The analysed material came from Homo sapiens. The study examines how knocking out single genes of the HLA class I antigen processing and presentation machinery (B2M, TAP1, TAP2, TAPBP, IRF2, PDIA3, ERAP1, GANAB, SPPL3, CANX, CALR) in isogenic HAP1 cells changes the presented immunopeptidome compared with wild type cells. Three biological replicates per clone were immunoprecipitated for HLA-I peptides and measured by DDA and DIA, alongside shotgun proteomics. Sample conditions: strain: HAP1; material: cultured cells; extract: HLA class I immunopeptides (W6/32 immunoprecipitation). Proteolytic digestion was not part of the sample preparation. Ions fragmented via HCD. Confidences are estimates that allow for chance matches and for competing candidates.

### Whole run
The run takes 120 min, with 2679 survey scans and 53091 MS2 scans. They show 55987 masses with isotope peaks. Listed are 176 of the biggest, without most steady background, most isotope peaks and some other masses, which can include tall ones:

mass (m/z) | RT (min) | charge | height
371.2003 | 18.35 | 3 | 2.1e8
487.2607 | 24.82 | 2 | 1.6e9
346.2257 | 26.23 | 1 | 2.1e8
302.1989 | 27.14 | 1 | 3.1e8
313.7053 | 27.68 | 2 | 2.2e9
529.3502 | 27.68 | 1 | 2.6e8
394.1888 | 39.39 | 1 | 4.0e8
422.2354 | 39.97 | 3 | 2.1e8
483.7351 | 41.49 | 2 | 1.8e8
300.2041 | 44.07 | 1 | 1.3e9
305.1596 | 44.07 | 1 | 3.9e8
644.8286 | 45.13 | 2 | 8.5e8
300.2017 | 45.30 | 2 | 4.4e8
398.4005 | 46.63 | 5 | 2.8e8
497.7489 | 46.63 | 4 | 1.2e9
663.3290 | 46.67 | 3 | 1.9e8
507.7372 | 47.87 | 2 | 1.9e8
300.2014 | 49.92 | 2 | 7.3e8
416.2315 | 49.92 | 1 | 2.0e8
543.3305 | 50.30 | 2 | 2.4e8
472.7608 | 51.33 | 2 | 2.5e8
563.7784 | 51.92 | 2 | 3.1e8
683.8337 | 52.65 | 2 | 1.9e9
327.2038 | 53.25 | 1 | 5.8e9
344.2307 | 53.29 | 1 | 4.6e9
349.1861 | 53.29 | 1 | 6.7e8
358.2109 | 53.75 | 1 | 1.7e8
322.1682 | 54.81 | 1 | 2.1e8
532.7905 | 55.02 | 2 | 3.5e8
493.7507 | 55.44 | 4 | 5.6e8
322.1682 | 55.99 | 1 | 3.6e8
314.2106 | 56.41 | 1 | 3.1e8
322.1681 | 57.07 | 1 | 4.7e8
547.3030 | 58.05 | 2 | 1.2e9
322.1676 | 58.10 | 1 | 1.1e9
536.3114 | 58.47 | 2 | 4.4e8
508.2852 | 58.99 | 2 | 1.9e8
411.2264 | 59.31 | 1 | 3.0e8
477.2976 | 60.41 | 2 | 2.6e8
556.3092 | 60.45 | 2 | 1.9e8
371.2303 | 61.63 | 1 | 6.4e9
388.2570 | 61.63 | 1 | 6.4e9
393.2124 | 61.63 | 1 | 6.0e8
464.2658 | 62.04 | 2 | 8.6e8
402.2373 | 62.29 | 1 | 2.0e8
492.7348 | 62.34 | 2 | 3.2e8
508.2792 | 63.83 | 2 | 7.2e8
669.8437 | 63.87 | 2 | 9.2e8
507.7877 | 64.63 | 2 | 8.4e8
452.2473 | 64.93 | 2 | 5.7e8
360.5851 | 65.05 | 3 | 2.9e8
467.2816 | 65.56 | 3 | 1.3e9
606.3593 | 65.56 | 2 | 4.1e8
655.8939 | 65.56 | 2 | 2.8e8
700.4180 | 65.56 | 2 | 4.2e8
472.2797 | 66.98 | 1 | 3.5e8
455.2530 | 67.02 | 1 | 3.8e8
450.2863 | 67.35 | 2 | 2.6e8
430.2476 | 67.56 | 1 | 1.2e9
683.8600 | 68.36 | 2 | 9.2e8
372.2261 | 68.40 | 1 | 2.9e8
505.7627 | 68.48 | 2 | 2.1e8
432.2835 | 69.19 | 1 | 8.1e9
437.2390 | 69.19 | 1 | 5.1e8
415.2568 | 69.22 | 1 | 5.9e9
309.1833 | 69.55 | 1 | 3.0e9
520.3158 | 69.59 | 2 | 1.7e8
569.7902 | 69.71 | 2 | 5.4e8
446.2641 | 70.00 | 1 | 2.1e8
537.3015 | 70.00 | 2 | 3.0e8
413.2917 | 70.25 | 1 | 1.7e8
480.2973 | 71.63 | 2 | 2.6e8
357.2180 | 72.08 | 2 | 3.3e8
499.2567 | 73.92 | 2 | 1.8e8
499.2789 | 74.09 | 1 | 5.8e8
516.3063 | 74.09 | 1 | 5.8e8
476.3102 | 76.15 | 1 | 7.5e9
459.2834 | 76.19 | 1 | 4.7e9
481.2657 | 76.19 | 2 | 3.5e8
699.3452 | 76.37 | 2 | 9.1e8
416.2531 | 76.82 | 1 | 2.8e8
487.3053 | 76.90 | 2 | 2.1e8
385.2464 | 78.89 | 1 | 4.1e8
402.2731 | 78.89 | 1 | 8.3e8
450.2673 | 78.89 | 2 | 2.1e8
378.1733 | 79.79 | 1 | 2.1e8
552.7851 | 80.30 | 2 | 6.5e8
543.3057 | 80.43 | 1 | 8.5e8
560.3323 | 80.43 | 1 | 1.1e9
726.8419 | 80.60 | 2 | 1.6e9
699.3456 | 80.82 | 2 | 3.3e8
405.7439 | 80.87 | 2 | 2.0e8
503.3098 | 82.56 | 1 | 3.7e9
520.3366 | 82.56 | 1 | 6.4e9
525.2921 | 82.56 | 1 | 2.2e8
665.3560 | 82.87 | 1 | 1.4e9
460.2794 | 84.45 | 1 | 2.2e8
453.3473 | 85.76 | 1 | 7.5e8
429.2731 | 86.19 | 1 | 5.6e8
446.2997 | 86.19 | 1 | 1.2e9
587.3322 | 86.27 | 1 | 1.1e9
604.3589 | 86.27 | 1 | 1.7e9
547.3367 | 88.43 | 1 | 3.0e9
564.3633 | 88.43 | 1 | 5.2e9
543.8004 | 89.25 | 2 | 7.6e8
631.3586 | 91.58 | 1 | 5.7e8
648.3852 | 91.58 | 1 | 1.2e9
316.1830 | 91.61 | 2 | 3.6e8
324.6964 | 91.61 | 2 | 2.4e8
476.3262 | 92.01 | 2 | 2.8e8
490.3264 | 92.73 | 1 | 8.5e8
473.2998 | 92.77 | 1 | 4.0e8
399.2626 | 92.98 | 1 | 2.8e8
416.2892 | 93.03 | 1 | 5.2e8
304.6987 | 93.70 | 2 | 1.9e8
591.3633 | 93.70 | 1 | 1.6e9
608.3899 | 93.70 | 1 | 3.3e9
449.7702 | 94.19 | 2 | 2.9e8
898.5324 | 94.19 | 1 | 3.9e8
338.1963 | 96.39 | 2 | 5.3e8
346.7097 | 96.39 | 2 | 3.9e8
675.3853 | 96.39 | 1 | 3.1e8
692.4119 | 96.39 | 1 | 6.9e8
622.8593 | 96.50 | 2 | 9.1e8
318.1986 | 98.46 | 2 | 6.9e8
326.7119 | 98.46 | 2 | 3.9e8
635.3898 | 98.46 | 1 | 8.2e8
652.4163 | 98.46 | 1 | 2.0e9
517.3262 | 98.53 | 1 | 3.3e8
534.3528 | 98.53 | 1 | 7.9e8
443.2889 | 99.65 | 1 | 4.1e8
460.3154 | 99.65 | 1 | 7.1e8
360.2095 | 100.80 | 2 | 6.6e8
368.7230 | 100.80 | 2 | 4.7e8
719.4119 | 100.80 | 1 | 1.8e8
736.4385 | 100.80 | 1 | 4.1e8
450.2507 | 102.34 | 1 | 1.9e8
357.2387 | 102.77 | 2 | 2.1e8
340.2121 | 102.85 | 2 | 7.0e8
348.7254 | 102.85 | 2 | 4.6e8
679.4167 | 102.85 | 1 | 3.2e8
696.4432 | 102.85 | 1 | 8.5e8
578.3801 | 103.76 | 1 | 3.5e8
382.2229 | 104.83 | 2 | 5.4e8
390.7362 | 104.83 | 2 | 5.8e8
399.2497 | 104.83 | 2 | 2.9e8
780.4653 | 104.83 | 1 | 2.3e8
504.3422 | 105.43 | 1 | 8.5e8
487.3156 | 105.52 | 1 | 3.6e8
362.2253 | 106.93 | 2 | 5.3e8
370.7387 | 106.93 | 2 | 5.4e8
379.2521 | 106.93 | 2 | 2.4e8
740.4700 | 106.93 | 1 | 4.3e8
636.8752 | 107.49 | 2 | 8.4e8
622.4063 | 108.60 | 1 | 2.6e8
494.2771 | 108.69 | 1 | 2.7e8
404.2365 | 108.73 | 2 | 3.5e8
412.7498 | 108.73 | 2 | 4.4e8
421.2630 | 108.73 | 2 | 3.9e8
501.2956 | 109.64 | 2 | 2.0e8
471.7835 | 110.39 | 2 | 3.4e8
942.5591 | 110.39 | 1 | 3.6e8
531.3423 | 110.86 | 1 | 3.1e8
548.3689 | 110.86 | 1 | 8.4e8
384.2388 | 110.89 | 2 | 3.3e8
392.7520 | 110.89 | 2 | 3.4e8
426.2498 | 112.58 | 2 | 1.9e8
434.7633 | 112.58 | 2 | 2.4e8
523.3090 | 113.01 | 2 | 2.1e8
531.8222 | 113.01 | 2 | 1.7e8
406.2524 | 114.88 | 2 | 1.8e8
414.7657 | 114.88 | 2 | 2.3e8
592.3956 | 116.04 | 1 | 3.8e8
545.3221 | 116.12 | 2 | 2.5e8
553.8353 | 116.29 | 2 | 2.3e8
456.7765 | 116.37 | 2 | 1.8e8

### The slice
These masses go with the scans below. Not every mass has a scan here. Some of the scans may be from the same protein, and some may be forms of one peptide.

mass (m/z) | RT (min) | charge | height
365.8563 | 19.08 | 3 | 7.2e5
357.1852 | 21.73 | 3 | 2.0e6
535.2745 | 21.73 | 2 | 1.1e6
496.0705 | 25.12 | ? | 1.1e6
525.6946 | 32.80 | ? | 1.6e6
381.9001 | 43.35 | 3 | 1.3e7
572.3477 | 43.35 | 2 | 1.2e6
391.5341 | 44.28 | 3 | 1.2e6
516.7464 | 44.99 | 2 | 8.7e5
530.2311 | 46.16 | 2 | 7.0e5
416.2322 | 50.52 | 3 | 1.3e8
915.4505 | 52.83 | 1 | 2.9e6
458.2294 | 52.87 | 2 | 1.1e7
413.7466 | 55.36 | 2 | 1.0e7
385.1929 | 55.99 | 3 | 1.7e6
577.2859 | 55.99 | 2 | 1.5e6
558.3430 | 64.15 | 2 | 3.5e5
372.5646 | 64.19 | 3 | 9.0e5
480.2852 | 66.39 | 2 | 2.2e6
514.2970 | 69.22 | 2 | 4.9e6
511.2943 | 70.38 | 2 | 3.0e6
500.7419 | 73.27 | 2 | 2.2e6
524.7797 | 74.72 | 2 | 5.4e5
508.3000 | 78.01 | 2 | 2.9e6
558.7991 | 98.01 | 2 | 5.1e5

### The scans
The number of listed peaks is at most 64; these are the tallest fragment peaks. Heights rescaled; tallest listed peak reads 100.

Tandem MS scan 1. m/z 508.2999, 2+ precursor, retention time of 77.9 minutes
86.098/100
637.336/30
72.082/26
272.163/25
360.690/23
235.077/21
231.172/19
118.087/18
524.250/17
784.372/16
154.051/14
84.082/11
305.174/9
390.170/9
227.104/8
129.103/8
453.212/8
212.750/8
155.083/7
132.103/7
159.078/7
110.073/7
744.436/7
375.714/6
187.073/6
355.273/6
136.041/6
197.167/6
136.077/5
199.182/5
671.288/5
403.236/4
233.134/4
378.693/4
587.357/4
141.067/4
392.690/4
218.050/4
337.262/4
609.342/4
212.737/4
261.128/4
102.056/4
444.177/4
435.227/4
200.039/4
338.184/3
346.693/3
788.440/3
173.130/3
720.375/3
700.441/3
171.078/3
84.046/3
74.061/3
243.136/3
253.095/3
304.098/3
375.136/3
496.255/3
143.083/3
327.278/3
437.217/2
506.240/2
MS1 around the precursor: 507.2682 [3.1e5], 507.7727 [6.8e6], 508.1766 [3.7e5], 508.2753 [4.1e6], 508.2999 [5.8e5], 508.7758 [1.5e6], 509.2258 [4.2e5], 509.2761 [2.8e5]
Identified fragments:
- 72.082: immonium V
- 84.046: immonium E-H2O
- 84.082: immonium K-NH3
- 86.098: immonium L/I
- 102.056: immonium E
- 118.087: y1
- 136.077: immonium Y
- 272.163: y3
- 327.278: a3
- 337.262: b3-H2O
- 355.273: b3
- 390.170: PEY internal
- 435.227: y4
- 744.436: b6
Best hit: KLLPEYPGV
Probability: 0.99
Source protein: Dihydrofolate reductase (DHFR, P00374) (or a close relative)

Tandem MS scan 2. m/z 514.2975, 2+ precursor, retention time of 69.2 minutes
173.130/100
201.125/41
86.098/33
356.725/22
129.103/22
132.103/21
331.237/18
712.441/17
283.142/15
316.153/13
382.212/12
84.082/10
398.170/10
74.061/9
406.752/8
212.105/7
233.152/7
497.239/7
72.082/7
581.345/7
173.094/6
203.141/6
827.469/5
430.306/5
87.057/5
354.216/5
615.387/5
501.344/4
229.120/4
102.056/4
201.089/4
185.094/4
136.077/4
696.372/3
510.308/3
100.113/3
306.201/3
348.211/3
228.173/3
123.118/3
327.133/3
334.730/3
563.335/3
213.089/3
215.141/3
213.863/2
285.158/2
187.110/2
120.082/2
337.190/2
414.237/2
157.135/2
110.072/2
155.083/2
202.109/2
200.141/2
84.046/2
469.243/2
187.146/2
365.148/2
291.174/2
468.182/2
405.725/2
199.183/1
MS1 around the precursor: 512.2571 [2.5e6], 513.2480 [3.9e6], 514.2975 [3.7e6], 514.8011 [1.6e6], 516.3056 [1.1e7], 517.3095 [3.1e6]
Identified fragments:
- 72.082: immonium V
- 84.082: immonium K-NH3
- 86.098: immonium L/I
- 87.057: immonium N
- 132.103: y1
- 173.130: a2
- 185.094: DP-CO internal
- 200.141: KA internal
- 201.125: b2
- 203.141: y2
- 212.105: PN internal
- 213.089: DP internal
- 228.173: VK internal
- 229.120: LD internal
- 283.142: PNA internal
- 285.158: NAV internal
- 316.153: b3
- 327.133: DPN internal
- 331.237: y3
- 348.211: y7-NH3²⁺
- 356.725: y7²⁺
- 382.212: PNAV internal
- 398.170: DPNA internal
- 405.725: y8-NH3²⁺
- 414.237: y8²⁺
- 430.306: y4
- 501.344: y5
- 510.308: PNAVK internal
- 581.345: PNAVKA internal
- 615.387: y6
- 712.441: y7
- 827.469: y8
Best hit: SLDPNAVKAL
Probability: 0.99
Source protein: Sister chromatid cohesion protein PDS5 homolog A (PDS5A, Q29RF7)

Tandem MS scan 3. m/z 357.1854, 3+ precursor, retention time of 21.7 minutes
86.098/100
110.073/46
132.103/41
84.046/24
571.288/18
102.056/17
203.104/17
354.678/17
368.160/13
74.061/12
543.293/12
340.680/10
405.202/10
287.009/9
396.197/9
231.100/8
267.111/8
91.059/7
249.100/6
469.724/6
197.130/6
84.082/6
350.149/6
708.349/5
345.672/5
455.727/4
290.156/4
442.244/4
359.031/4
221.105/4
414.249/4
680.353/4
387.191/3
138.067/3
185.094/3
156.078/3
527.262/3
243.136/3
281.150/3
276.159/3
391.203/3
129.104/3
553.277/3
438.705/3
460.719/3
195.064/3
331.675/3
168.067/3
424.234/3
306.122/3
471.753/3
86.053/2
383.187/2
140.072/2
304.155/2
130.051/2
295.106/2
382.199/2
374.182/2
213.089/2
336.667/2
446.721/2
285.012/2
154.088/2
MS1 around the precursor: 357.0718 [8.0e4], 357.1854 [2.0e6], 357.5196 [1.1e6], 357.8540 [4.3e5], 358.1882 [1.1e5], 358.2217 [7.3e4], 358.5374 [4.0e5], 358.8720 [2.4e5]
Identified fragments:
- 74.061: a1
- 84.046: immonium E-H2O
- 86.098: immonium L/I
- 102.056: immonium E
- 110.073: immonium H
- 132.103: y1
- 203.104: a2
- 213.089: b2-H2O
- 231.100: b2
- 243.136: y2-H2O
- 249.100: EH-H2O internal
- 267.111: EH internal
- 345.672: b6-H2O²⁺
- 350.149: b3-H2O
- 354.678: b6²⁺
- 368.160: b3
- 396.197: b7-H2O²⁺
- 405.202: b7²⁺
- 442.244: PRST internal
- 460.719: b8-H2O²⁺
- 469.724: b8²⁺
- 571.288: PRSTE internal
- 680.353: a6
- 708.349: b6
Best hit: TEHPRSTEL
Probability: 0.99
Source protein: Protein SCAF11 (SCAF11, Q99590)

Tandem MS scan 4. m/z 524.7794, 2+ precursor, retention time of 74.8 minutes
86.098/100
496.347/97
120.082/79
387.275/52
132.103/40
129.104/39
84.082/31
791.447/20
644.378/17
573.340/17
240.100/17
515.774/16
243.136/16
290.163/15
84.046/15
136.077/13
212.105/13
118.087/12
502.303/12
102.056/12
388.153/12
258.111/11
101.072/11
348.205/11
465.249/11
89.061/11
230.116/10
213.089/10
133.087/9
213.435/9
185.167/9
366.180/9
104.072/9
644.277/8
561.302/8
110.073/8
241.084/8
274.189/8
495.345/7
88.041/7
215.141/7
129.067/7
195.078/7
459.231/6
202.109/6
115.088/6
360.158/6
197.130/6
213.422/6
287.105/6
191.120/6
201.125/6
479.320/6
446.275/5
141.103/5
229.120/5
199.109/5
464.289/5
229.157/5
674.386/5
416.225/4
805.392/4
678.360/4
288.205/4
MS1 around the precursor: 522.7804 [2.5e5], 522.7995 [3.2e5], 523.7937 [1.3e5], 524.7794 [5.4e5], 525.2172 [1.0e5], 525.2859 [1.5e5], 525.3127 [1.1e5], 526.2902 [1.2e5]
Identified fragments:
- 84.046: immonium E-H2O
- 86.098: immonium L/I
- 88.041: immonium D
- 101.072: a1
- 102.056: immonium E
- 120.082: immonium F
- 132.103: y1
- 230.116: a2
- 240.100: b2-H2O
- 241.084: b2-NH3
- 258.111: b2
- 288.205: y2
- 387.275: y3
- 388.153: b3-NH3
- 459.231: b8²⁺
- 502.303: y4
- 515.774: precursor-H2O²⁺
- 573.340: y5
- 644.277: b6-H2O
- 644.378: y6
- 791.447: y7
Best hit: QEFAADVRL
Probability: 0.99
Source protein: Bromodomain-containing protein 2 (BRD2, P25440)

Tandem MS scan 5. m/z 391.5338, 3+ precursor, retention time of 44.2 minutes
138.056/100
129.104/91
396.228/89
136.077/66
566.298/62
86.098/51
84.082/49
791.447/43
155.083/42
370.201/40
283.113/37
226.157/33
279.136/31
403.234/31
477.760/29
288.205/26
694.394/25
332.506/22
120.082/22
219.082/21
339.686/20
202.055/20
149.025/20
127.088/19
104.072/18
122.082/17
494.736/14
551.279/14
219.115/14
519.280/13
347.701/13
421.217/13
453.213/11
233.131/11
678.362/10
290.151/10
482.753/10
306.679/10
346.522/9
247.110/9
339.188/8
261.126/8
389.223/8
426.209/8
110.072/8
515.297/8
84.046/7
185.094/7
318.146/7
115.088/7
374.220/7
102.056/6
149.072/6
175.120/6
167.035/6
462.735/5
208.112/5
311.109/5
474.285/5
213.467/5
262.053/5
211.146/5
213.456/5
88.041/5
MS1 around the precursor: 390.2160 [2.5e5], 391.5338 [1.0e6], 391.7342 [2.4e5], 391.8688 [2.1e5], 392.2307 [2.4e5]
Identified fragments:
- 84.082: immonium K-NH3
- 86.098: immonium L/I
- 88.041: immonium D
- 136.077: immonium Y
- 155.083: b2-CH4SO
- 219.082: b2
- 288.205: y2
- 318.146: b3-CH4SO
- 339.188: y5-NH3²⁺
- 347.701: y5²⁺
- 370.201: precursor-CH4SO³⁺
- 389.223: YPK internal
- 396.228: y6²⁺
- 403.234: y3
- 477.760: y7²⁺
- 519.280: y8-CH4SO²⁺
- 551.279: y8²⁺
- 566.298: y4
- 694.394: y5
- 791.447: y6
Best hit: AM(+15.99)YPKYDRI
Probability: 0.99
Source protein: DNA replication licensing factor MCM2 (MCM2, P49736)

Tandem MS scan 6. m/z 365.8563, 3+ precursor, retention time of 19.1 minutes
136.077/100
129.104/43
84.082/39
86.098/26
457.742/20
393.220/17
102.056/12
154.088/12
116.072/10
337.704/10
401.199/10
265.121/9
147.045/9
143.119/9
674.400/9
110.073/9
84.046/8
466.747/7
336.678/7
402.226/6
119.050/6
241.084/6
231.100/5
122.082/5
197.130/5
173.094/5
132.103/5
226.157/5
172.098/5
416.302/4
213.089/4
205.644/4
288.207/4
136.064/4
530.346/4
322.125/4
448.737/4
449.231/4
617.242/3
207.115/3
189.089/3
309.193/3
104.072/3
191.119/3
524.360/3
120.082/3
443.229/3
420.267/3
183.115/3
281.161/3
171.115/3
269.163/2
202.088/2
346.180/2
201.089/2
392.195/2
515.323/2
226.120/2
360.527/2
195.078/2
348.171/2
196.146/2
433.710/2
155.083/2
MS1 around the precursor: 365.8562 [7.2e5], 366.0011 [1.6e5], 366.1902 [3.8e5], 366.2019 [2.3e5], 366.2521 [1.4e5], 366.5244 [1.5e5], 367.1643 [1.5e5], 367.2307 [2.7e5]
Identified fragments:
- 84.046: immonium E-H2O
- 84.082: immonium K-NH3
- 86.098: immonium L/I
- 102.056: immonium E
- 132.103: y1
- 136.077: immonium Y
- 202.088: SN internal
- 265.121: a2
- 288.207: y2
- 309.193: y5²⁺
- 337.704: y6²⁺
- 393.220: y7-H2O²⁺
- 402.226: y7²⁺
- 416.302: y3
- 457.742: y8-H2O²⁺
- 466.747: y8²⁺
- 530.346: y4
- 674.400: y6
Best hit: YEEGSNKRL
Probability: 0.99
Source protein: Proteasome subunit alpha type-3 (PSMA3, P25788)

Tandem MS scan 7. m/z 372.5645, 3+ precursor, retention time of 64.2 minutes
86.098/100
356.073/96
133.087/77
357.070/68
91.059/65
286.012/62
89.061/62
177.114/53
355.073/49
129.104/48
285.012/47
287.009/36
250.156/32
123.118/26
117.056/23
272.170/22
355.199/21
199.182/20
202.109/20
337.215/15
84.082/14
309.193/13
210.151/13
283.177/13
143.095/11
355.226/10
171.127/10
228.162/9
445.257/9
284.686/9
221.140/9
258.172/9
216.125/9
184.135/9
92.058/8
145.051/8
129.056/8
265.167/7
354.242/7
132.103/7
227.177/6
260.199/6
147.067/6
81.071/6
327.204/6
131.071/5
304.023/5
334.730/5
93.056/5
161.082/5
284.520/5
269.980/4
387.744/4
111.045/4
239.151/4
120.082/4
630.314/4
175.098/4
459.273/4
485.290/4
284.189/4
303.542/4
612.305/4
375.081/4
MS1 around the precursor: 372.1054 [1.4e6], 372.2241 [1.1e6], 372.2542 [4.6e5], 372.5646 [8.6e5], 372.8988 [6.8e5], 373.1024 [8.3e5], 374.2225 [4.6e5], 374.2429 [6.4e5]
Identified fragments:
- 84.082: immonium K-NH3
- 86.098: immonium L/I
- 132.103: y1
- 199.182: a2
- 227.177: b2
- 260.199: y2
- 387.744: y7²⁺
- 445.257: y8²⁺
Best hit: LIDDKGTIKL
Probability: 0.90
Source protein: Cyclin-dependent kinase 1 (CDK1, P06493)

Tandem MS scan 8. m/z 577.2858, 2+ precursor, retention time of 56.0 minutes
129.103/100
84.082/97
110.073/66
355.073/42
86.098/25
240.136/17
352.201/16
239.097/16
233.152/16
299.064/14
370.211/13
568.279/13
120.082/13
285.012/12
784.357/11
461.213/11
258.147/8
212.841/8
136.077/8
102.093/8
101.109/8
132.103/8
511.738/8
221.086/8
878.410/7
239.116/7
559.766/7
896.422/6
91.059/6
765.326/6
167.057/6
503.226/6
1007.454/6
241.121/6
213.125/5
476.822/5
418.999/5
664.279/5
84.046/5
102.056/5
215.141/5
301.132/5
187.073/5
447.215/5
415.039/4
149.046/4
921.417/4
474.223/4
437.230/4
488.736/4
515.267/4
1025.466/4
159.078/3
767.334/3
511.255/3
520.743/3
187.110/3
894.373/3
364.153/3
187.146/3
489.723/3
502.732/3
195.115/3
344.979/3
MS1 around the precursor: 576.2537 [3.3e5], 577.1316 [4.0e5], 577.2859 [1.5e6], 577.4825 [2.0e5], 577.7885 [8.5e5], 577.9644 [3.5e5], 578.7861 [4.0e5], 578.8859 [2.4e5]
Identified fragments:
- 84.046: immonium E-H2O
- 84.082: immonium K-NH3
- 86.098: immonium L/I
- 101.109: a1
- 102.056: immonium E
- 110.073: immonium H
- 120.082: immonium F
- 132.103: y1
- 136.077: immonium Y
- 215.141: y2-H2O
- 233.152: y2
- 239.116: HT internal
- 240.136: b2-H2O
- 241.121: b2-NH3
- 258.147: b2
- 301.132: YH internal
- 352.201: y3-H2O
- 364.153: TDF internal
- 370.211: y3
- 461.213: b7²⁺
- 474.223: b4
- 502.732: b8-H2O²⁺
- 503.226: b8-NH3²⁺
- 511.738: b8²⁺
- 515.267: y4-H2O
- 568.279: precursor-H2O²⁺
- 767.334: b6-NH3
- 784.357: b6
- 878.410: y7-H2O
- 896.422: y7
- 921.417: b7
- 1007.454: y8-H2O
- 1025.466: y8
Best hit: KETDFYHTL
Probability: 0.99
Source protein: Disks large homolog 5 (DLG5, Q8TDM6)

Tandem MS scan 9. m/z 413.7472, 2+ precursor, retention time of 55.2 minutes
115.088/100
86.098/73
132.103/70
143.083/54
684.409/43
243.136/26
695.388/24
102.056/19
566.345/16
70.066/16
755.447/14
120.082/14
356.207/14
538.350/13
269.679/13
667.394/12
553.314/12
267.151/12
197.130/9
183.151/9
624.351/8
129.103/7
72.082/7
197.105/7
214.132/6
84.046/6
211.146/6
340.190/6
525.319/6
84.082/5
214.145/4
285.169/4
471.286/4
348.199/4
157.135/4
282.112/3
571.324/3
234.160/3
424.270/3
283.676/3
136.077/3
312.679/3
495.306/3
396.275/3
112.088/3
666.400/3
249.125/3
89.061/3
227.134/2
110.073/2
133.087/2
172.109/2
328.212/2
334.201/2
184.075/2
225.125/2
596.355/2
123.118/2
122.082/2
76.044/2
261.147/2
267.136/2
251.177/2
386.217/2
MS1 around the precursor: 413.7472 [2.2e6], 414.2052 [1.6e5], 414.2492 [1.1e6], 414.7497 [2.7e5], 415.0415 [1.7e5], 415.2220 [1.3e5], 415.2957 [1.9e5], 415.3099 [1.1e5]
Identified fragments:
- 70.066: immonium P
- 84.046: immonium E-H2O
- 86.098: immonium L/I
- 102.056: immonium E
- 112.088: immonium R-NH3
- 115.088: a2
- 132.103: y1
- 143.083: b2
- 172.109: a3
- 183.151: PL-CO internal
- 211.146: PL internal
- 214.132: GR internal
- 227.134: b5²⁺
- 243.136: y2-H2O
- 261.147: y2
- 283.676: b6²⁺
- 285.169: AGR internal
- 328.212: a4
- 340.190: PLE internal
- 348.199: b7²⁺
- 356.207: b4
- 424.270: GRPL internal
- 471.286: y4
- 538.350: a6
- 566.345: b6
- 666.400: y6-H2O
- 667.394: a7
- 684.409: y6
- 695.388: b7
- 755.447: y7
Best hit: AAGRPLEL
Probability: 0.99
Source protein: Lamina-associated polypeptide 2, isoforms beta/gamma (TMPO, P42167)

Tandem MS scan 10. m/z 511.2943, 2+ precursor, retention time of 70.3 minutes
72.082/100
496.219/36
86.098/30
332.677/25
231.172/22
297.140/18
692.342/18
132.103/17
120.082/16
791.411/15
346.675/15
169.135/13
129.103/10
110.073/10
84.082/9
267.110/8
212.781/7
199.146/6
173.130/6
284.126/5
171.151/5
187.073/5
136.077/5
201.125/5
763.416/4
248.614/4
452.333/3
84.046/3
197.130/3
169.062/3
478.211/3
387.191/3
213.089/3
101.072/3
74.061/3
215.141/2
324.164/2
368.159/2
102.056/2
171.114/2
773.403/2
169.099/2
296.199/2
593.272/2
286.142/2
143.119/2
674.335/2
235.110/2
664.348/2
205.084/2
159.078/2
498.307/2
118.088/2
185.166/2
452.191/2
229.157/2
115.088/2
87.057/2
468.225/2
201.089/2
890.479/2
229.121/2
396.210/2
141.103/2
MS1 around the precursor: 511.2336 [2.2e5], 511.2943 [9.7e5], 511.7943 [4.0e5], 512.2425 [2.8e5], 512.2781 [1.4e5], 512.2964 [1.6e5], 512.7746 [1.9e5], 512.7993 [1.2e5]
Identified fragments:
- 72.082: immonium V
- 74.061: immonium T
- 84.046: immonium E-H2O
- 86.098: immonium L/I
- 101.072: immonium Q
- 102.056: immonium E
- 110.073: immonium H
- 132.103: y1
- 169.135: PV-CO internal
- 171.151: VV-CO internal
- 197.130: PV internal
- 199.146: VV internal
- 231.172: y2
- 248.614: b4²⁺
- 267.110: b2
- 296.199: PVV internal
- 297.140: b5²⁺
- 346.675: b6²⁺
- 368.159: b3
- 396.210: b7²⁺
- 468.225: a4
- 478.211: b4-H2O
- 496.219: b4
- 593.272: b5
- 664.348: a6
- 674.335: b6-H2O
- 692.342: b6
- 763.416: a7
- 773.403: b7-H2O
- 791.411: b7
- 890.479: b8
Best hit: HETQPVVVL
Probability: 0.99
Source protein: Protocadherin-23 (DCHS2, Q6V1P9)

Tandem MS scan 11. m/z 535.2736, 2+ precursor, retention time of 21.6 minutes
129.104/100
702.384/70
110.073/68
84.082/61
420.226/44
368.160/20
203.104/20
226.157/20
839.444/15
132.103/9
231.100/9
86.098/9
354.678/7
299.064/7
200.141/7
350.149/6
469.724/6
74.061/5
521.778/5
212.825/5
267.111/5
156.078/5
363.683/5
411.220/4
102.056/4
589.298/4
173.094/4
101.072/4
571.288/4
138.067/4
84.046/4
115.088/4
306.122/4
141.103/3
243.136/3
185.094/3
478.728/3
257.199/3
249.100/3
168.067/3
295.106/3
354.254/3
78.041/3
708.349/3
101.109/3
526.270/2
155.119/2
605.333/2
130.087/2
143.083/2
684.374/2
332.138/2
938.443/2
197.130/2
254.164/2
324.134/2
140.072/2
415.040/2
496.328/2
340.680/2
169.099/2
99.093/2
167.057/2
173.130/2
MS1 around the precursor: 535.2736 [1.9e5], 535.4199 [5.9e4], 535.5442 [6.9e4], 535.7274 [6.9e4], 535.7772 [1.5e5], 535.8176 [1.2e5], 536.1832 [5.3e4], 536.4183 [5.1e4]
The same neutral mass as scan 3, in a different charge state and at about the same time. Recurring here: scan 3's b2, b3, b6, b6²⁺, b8²⁺ and y1.
Identified fragments:
- 74.061: a1
- 84.046: immonium E-H2O
- 86.098: immonium L/I
- 102.056: immonium E
- 110.073: immonium H
- 132.103: y1
- 203.104: a2
- 231.100: b2
- 243.136: y2-H2O
- 249.100: EH-H2O internal
- 254.164: PR internal
- 267.111: EH internal
- 350.149: b3-H2O
- 354.678: b6²⁺
- 368.160: b3
- 411.220: y7-H2O²⁺
- 420.226: y7²⁺
- 469.724: b8²⁺
- 526.270: precursor-H2O²⁺
- 571.288: PRSTE internal
- 605.333: y5
- 684.374: y6-H2O
- 702.384: y6
- 708.349: b6
- 839.444: y7
- 938.443: b8
Best hit: TEHPRSTEL
Probability: 0.99
Source protein: Protein SCAF11 (SCAF11, Q99590)

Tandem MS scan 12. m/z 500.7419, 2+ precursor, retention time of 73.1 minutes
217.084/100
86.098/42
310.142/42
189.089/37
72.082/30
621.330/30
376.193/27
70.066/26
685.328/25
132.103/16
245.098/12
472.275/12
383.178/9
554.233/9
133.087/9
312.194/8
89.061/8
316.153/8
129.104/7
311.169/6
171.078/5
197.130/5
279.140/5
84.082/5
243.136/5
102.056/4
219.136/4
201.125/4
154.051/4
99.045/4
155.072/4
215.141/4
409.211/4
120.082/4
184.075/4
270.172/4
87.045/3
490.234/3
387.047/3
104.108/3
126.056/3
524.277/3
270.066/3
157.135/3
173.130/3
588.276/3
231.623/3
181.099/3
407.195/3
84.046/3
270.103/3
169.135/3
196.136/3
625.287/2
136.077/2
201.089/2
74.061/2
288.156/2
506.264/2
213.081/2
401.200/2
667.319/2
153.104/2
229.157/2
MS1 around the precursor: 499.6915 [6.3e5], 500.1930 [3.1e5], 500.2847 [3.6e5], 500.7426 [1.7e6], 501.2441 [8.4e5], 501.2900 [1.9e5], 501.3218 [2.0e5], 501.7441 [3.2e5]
Identified fragments:
- 70.066: immonium P
- 72.082: immonium V
- 84.046: immonium E-H2O
- 86.098: immonium L/I
- 102.056: immonium E
- 132.103: y1
- 169.135: VP-CO internal
- 189.089: a2
- 197.130: VP internal
- 215.141: y2-CH4SO
- 217.084: b2
- 245.098: PM(+15.99) internal
- 279.140: y2
- 288.156: a3
- 310.142: PPD internal
- 312.194: y3-CH4SO
- 316.153: b3
- 376.193: y3
- 407.195: PPDP internal
- 409.211: VPPD internal
- 524.277: y5-CH4SO
- 554.233: PPDPM(+15.99) internal
- 588.276: y5
- 621.330: y6-CH4SO
- 625.287: b6
- 667.319: y6-H2O
- 685.328: y6
Best hit: SEVPPDPM(+15.99)L
Probability: 0.99
Source protein: Nicotinate phosphoribosyltransferase (NAPRT, Q6XQN6)

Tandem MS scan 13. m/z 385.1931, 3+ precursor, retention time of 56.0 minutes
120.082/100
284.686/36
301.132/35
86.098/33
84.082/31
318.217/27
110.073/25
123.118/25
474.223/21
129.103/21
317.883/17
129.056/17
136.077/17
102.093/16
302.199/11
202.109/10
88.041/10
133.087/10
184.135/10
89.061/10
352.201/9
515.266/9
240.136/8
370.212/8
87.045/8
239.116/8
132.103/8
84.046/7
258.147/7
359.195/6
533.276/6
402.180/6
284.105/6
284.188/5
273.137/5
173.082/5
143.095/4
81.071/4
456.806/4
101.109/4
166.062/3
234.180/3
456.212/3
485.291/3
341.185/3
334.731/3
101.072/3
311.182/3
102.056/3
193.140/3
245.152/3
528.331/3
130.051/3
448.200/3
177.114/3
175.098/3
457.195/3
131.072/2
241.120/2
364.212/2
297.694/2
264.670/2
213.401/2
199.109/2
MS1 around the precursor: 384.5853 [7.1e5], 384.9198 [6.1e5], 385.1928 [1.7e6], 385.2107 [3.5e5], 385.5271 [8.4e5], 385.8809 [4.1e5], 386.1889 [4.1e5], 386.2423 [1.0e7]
Same neutral mass as scan 8, at another charge and at about the same time. The peaks in common include that scan's b2, b4, y1 and y3.
Identified fragments:
- 84.046: immonium E-H2O
- 84.082: immonium K-NH3
- 86.098: immonium L/I
- 88.041: immonium D
- 101.109: a1
- 102.056: immonium E
- 110.073: immonium H
- 120.082: immonium F
- 132.103: y1
- 136.077: immonium Y
- 239.116: HT internal
- 240.136: b2-H2O
- 241.120: b2-NH3
- 258.147: b2
- 273.137: YH-CO internal
- 301.132: YH internal
- 341.185: b3-H2O
- 352.201: y3-H2O
- 359.195: b3
- 370.212: y3
- 402.180: YHT internal
- 448.200: FYH internal
- 456.212: b4-H2O
- 457.195: b4-NH3
- 474.223: b4
- 515.266: y4-H2O
- 533.276: y4
Best hit: KETDFYHTL
Probability: 0.99
Source protein: Disks large homolog 5 (DLG5, Q8TDM6)

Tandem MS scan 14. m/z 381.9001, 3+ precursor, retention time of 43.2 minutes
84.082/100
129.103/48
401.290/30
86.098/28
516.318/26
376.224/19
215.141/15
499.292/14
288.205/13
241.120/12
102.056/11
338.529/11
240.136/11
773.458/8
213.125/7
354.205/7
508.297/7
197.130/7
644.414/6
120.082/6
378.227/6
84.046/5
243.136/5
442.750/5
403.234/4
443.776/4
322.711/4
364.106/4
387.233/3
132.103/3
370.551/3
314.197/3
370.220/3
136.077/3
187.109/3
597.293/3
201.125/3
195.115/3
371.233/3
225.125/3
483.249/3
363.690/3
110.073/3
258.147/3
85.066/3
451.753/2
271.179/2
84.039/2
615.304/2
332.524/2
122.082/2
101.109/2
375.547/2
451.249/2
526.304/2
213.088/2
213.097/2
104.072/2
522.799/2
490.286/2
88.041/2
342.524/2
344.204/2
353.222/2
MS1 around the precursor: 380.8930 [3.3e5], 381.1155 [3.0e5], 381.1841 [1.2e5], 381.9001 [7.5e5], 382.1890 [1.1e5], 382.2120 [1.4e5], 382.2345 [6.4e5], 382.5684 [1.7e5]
Identified fragments:
- 84.046: immonium E-H2O
- 84.082: immonium K-NH3
- 86.098: immonium L/I
- 88.041: immonium D
- 101.109: a1
- 102.056: immonium E
- 132.103: y1
- 215.141: EI-CO internal
- 225.125: EI-H2O internal
- 240.136: b2-H2O
- 241.120: b2-NH3
- 243.136: EI internal
- 258.147: b2
- 271.179: y2-NH3
- 288.205: y2
- 314.197: y5-NH3²⁺
- 322.711: y5²⁺
- 353.222: b3-H2O
- 354.205: b3-NH3
- 363.690: b6-NH3²⁺
- 371.233: b3
- 376.224: precursor-NH3³⁺
- 378.227: y6-H2O²⁺
- 387.233: y6²⁺
- 401.290: y3
- 443.776: y7²⁺
- 483.249: b4-NH3
- 499.292: y4-NH3
- 508.297: y8²⁺
- 516.318: y4
- 644.414: y5
- 773.458: y6
Best hit: KEIEKDLRL
Probability: 0.99
Source protein: WASH complex subunit 4 (WASHC4, Q2M389)

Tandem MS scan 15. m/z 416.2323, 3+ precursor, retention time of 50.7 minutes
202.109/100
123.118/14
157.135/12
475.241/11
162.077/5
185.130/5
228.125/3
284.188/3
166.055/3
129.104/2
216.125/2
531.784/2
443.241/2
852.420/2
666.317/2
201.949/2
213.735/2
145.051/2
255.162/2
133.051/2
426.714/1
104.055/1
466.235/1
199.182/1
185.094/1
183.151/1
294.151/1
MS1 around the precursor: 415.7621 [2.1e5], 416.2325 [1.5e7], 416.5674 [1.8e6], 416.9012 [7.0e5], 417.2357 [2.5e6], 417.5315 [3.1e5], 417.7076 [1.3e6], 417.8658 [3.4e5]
Identified fragments:
- 104.055: immonium M
- 157.135: a2
- 166.055: y1
- 185.130: b2
- 294.151: y2
- 426.714: y7²⁺
- 443.241: y8-CH4SO²⁺
- 466.235: y8-H2O²⁺
- 475.241: y8²⁺
- 531.784: y9²⁺
- 666.317: y5
- 852.420: y7
Best hit: ALLPSVKEDKM(+15.99)
Probability: 0.99
Source protein: Exostosin-like 2 (EXTL2, Q9UBQ6)

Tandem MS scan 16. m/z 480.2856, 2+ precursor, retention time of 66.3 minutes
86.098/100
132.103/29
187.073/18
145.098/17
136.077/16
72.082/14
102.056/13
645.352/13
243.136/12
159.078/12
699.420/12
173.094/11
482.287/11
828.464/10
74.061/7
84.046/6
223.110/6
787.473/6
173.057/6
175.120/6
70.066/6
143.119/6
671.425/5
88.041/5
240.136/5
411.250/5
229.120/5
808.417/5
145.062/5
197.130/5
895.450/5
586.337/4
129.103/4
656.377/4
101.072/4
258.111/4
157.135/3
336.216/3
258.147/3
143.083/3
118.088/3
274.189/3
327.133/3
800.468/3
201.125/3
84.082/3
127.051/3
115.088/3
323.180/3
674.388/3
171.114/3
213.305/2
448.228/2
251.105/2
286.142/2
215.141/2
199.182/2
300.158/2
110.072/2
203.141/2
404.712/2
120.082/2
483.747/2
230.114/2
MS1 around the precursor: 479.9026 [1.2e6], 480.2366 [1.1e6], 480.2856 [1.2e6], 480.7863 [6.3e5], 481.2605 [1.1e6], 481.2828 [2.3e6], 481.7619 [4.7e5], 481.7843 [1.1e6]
Identified fragments:
- 74.061: a1
- 84.046: immonium E-H2O
- 86.098: immonium L/I
- 102.056: immonium E
- 127.051: SG-H2O internal
- 132.103: y1
- 143.119: GL-CO internal
- 145.062: SG internal
- 145.098: a2
- 171.114: GL internal
- 173.094: b2
- 240.136: SGL-H2O internal
- 243.136: y2-H2O
- 258.147: SGL internal
- 300.158: GLE internal
- 586.337: b6
- 656.377: y6-H2O
- 671.425: a7
- 674.388: y6
- 699.420: b7
- 787.473: y7
- 800.468: a8
- 828.464: b8
Best hit: TAIRSGLEL
Probability: 0.90
Source protein: Sister chromatid cohesion protein PDS5 homolog A (PDS5A, Q29RF7)

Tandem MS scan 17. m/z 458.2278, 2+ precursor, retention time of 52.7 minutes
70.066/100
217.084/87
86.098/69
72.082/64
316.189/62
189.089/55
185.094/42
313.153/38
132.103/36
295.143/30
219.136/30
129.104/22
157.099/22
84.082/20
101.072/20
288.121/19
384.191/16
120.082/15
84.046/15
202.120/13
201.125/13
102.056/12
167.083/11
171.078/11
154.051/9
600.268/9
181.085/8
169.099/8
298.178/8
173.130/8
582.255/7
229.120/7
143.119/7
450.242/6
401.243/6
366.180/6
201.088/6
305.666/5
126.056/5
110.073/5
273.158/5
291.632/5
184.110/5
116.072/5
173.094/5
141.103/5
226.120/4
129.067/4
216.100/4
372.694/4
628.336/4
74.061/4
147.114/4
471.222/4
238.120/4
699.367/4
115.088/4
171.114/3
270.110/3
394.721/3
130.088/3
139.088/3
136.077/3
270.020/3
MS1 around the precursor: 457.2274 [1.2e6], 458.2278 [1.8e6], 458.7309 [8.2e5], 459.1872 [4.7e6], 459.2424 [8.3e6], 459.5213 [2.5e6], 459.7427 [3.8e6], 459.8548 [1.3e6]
Identified fragments:
- 70.066: immonium P
- 84.046: immonium E-H2O
- 86.098: immonium L/I
- 101.072: immonium Q
- 102.056: immonium E
- 132.103: y1
- 141.103: AP-CO internal
- 157.099: PS-CO internal
- 167.083: PS-H2O internal
- 169.099: AP internal
- 173.094: EA-CO internal
- 185.094: PS internal
- 189.089: a2
- 201.088: EA internal
- 201.125: y2-H2O
- 216.100: SQ internal
- 217.084: b2
- 219.136: y2
- 226.120: QP internal
- 270.110: b3-H2O
- 288.121: b3
- 295.143: PSQ-H2O internal
- 298.178: y3-H2O
- 313.153: PSQ internal
- 316.189: y3
- 384.191: APSQ internal
- 582.255: b6-H2O
- 600.268: b6
- 628.336: y6
- 699.367: y7
Best hit: SEAPSQPSL
Probability: 0.99
Source protein: DNA-binding protein SMUBP-2 (IGHMBP2, P38935)

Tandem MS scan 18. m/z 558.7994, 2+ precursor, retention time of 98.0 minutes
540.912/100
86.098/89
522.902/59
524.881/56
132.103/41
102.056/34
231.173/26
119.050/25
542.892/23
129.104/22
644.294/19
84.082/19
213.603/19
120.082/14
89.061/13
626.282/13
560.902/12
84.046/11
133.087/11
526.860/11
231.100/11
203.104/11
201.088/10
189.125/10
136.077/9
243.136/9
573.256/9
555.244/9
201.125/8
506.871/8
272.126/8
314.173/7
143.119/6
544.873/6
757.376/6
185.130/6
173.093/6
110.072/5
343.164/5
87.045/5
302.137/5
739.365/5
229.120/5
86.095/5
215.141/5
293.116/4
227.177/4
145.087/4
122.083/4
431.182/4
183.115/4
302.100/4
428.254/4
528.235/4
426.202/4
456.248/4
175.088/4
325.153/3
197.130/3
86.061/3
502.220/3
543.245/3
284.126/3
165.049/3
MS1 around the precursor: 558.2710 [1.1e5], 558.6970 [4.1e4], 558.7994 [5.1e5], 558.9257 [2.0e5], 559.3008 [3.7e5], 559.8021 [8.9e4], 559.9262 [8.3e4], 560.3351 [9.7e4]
Identified fragments:
- 84.046: immonium E-H2O
- 86.098: immonium L/I
- 102.056: immonium E
- 132.103: y1
- 203.104: a2
- 231.100: b2
- 231.173: y2
- 272.126: AEA internal
- 284.126: b3-H2O
- 302.137: b3
- 314.173: ALE internal
- 343.164: AEAA internal
- 431.182: b4
- 502.220: b5
- 555.244: b6-H2O
- 573.256: b6
- 626.282: b7-H2O
- 644.294: b7
- 739.365: b8-H2O
- 757.376: b8
Best hit: TEAEAAALEVL
Probability: 0.99
Source protein: Outer kinetochore KNL1 complex subunit ZWINT (ZWINT, O95229)

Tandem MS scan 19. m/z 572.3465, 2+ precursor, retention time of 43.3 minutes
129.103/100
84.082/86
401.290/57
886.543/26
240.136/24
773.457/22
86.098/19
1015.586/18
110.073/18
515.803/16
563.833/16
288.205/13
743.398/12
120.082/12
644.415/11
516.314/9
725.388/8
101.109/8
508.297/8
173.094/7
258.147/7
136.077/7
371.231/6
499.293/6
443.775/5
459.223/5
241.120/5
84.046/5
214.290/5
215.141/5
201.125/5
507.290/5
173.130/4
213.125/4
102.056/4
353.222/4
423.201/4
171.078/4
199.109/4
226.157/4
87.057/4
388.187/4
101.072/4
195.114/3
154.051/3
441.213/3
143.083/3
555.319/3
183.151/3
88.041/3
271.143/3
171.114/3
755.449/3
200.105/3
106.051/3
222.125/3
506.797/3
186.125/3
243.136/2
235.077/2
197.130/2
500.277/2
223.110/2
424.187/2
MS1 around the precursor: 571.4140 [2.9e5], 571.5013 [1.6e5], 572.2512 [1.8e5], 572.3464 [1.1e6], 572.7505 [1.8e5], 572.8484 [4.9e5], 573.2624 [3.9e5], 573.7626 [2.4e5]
The same neutral mass as scan 14, at another charge and at about the same time. Recurring here: scan 14's b3, y2, y3, y4, y5, y6, y7²⁺ and y8²⁺.
Identified fragments:
- 84.046: immonium E-H2O
- 84.082: immonium K-NH3
- 86.098: immonium L/I
- 88.041: immonium D
- 101.109: a1
- 102.056: immonium E
- 215.141: EI-CO internal
- 240.136: b2-H2O
- 241.120: b2-NH3
- 243.136: EI internal
- 258.147: b2
- 288.205: y2
- 353.222: b3-H2O
- 371.231: b3
- 401.290: y3
- 443.775: y7²⁺
- 499.293: y4-NH3
- 500.277: b4
- 506.797: b8²⁺
- 508.297: y8²⁺
- 516.314: y4
- 563.833: precursor-NH3²⁺
- 644.415: y5
- 725.388: b6-H2O
- 743.398: b6
- 755.449: y6-H2O
- 773.457: y6
- 886.543: y7
- 1015.586: y8
Best hit: KEIEKDLRL
Probability: 0.99
Source protein: WASH complex subunit 4 (WASHC4, Q2M389)

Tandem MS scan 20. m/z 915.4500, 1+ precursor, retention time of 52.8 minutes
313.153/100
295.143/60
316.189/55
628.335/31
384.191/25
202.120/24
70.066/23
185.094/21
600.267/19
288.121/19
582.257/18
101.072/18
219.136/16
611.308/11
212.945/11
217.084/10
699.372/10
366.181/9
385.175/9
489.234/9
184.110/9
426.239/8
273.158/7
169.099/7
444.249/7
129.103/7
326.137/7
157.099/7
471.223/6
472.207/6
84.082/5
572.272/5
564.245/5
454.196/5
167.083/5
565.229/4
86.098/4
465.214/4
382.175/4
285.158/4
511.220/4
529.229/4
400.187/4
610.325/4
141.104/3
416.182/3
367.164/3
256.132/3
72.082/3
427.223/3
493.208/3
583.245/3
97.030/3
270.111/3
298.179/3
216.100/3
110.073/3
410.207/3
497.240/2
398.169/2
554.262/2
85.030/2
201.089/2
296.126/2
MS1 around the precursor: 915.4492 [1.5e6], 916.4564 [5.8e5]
The same neutral mass as scan 17, at another charge and at about the same time. Shared peaks include that scan's b2, b3, b6, y2, y3, y6 and y7.
Identified fragments:
- 70.066: immonium P
- 86.098: immonium L/I
- 101.072: immonium Q
- 217.084: b2
- 219.136: y2
- 256.132: APS internal
- 288.121: b3
- 295.143: PSQ-H2O internal
- 298.179: y3-H2O
- 313.153: PSQ internal
- 316.189: y3
- 367.164: b4-H2O
- 384.191: APSQ internal
- 385.175: b4
- 400.187: SQPS internal
- 410.207: PSQP internal
- 426.239: y4-H2O
- 427.223: y4-NH3
- 444.249: y4
- 454.196: b5-H2O
- 472.207: b5
- 497.240: PSQPS internal
- 572.272: a6
- 582.257: b6-H2O
- 583.245: b6-NH3
- 600.267: b6
- 610.325: y6-H2O
- 611.308: y6-NH3
- 628.335: y6
- 699.372: y7
Best hit: SEAPSQPSL
Probability: 0.99
Source protein: DNA-binding protein SMUBP-2 (IGHMBP2, P38935)

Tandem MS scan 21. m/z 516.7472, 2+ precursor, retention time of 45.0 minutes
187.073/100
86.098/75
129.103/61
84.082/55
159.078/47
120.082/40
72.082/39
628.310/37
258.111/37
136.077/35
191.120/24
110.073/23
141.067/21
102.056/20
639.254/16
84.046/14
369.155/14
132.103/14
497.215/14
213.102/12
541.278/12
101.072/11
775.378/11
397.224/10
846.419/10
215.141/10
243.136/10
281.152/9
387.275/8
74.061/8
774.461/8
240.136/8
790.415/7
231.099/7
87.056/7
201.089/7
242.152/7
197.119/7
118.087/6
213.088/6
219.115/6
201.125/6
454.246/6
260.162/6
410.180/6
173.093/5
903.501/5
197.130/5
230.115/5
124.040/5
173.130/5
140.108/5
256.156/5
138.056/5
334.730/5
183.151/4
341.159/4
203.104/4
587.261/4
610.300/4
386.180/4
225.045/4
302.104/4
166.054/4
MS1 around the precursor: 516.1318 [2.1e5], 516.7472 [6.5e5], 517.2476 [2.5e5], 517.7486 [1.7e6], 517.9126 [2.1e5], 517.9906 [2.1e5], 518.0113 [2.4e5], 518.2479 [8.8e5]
Identified fragments:
- 84.046: immonium E-H2O
- 86.098: immonium L/I
- 101.072: immonium Q
- 102.056: immonium E
- 110.073: immonium H
- 120.082: immonium F
- 132.103: y1
- 159.078: a2
- 173.093: EA-CO internal
- 187.073: b2
- 191.120: AF-CO internal
- 201.089: EA internal
- 219.115: AF internal
- 230.115: a3
- 242.152: y2-H2O
- 243.136: y2-NH3
- 258.111: b3
- 260.162: y2
- 369.155: SSGH internal
- 397.224: y3
- 410.180: SGHQ internal
- 454.246: y4
- 541.278: y5
- 610.300: y6-H2O
- 628.310: y6
- 775.378: y7
- 846.419: y8
Best hit: GEAFSSGHQL
Probability: 0.99
Source protein: Zinc finger protein 607 (ZNF607, Q96SK3)

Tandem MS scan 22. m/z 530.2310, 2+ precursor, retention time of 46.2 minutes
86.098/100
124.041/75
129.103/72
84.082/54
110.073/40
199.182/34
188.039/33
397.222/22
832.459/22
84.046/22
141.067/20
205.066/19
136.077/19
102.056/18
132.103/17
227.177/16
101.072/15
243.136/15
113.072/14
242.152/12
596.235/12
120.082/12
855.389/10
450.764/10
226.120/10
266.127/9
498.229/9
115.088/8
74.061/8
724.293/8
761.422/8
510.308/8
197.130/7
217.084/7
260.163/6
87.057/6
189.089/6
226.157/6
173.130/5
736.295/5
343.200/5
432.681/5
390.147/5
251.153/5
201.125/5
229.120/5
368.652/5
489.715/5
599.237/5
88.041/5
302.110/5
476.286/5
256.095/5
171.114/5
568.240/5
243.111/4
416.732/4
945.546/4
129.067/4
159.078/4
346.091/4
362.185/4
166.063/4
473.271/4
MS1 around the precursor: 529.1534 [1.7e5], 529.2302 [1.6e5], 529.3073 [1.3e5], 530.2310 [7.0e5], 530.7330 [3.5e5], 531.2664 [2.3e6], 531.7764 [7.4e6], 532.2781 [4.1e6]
Identified fragments:
- 84.046: immonium Q-NH3
- 86.098: immonium L/I
- 88.041: immonium D
- 101.072: immonium Q
- 110.073: immonium H
- 132.103: y1
- 141.067: b2-CH4SO
- 205.066: b2
- 242.152: y2-H2O
- 243.136: y2-NH3
- 256.095: b3-CH4SO
- 260.163: y2
- 346.091: DDD internal
- 397.222: y3
- 498.229: precursor-CH4SO²⁺
- 510.308: y4
- 599.237: b6-CH4SO
- 736.295: b7-CH4SO
- 855.389: y7
Best hit: GM(+15.99)DDDIHQL
Probability: 0.99
Source protein: ETS-related transcription factor Elf-4 (ELF4, Q99607)

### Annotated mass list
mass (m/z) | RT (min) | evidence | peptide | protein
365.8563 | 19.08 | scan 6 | YEEGSNKRL | PSMA3
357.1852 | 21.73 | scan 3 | TEHPRSTEL | SCAF11
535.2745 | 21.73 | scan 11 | TEHPRSTEL | SCAF11
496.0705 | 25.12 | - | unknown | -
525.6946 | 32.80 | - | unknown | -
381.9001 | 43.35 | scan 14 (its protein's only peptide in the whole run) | KEIEKDLRL | WASHC4 (rests on one peptide)
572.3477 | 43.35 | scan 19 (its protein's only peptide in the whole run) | KEIEKDLRL | WASHC4 (rests on one peptide)
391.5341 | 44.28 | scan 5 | AM(+15.99)YPKYDRI | MCM2
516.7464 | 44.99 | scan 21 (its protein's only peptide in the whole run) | GEAFSSGHQL | ZNF607 (rests on one peptide)
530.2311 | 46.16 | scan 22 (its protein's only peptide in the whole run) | GM(+15.99)DDDIHQL | ELF4 (rests on one peptide)
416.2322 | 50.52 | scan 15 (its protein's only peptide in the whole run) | ALLPSVKEDKM(+15.99) | EXTL2 (rests on one peptide)
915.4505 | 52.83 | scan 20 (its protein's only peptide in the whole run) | SEAPSQPSL | IGHMBP2 (rests on one peptide)
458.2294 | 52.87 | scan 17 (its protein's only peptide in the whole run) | SEAPSQPSL | IGHMBP2 (rests on one peptide)
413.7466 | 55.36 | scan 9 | AAGRPLEL | TMPO
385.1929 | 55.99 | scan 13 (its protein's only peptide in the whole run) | KETDFYHTL | DLG5 (rests on one peptide)
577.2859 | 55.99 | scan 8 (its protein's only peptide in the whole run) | KETDFYHTL | DLG5 (rests on one peptide)
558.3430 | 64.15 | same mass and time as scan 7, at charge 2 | LIDDKGTIKL | CDK1
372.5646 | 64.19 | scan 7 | LIDDKGTIKL | CDK1
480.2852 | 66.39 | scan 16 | TAIRSGLEL | PDS5A
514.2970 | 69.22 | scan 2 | SLDPNAVKAL | PDS5A
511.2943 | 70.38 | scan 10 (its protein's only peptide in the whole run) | HETQPVVVL | DCHS2 (rests on one peptide)
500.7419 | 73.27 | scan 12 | SEVPPDPM(+15.99)L | NAPRT
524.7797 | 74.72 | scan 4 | QEFAADVRL | BRD2
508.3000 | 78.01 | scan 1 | KLLPEYPGV | DHFR (or a close relative)
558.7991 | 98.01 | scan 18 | TEAEAAALEVL | ZWINT

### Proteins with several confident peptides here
- Scans 2 and 16: 2 peptides of Sister chromatid cohesion protein PDS5 homolog A (PDS5A, Q29RF7). These scans cover residues 493-502 and 654-662 of its 1337 residues.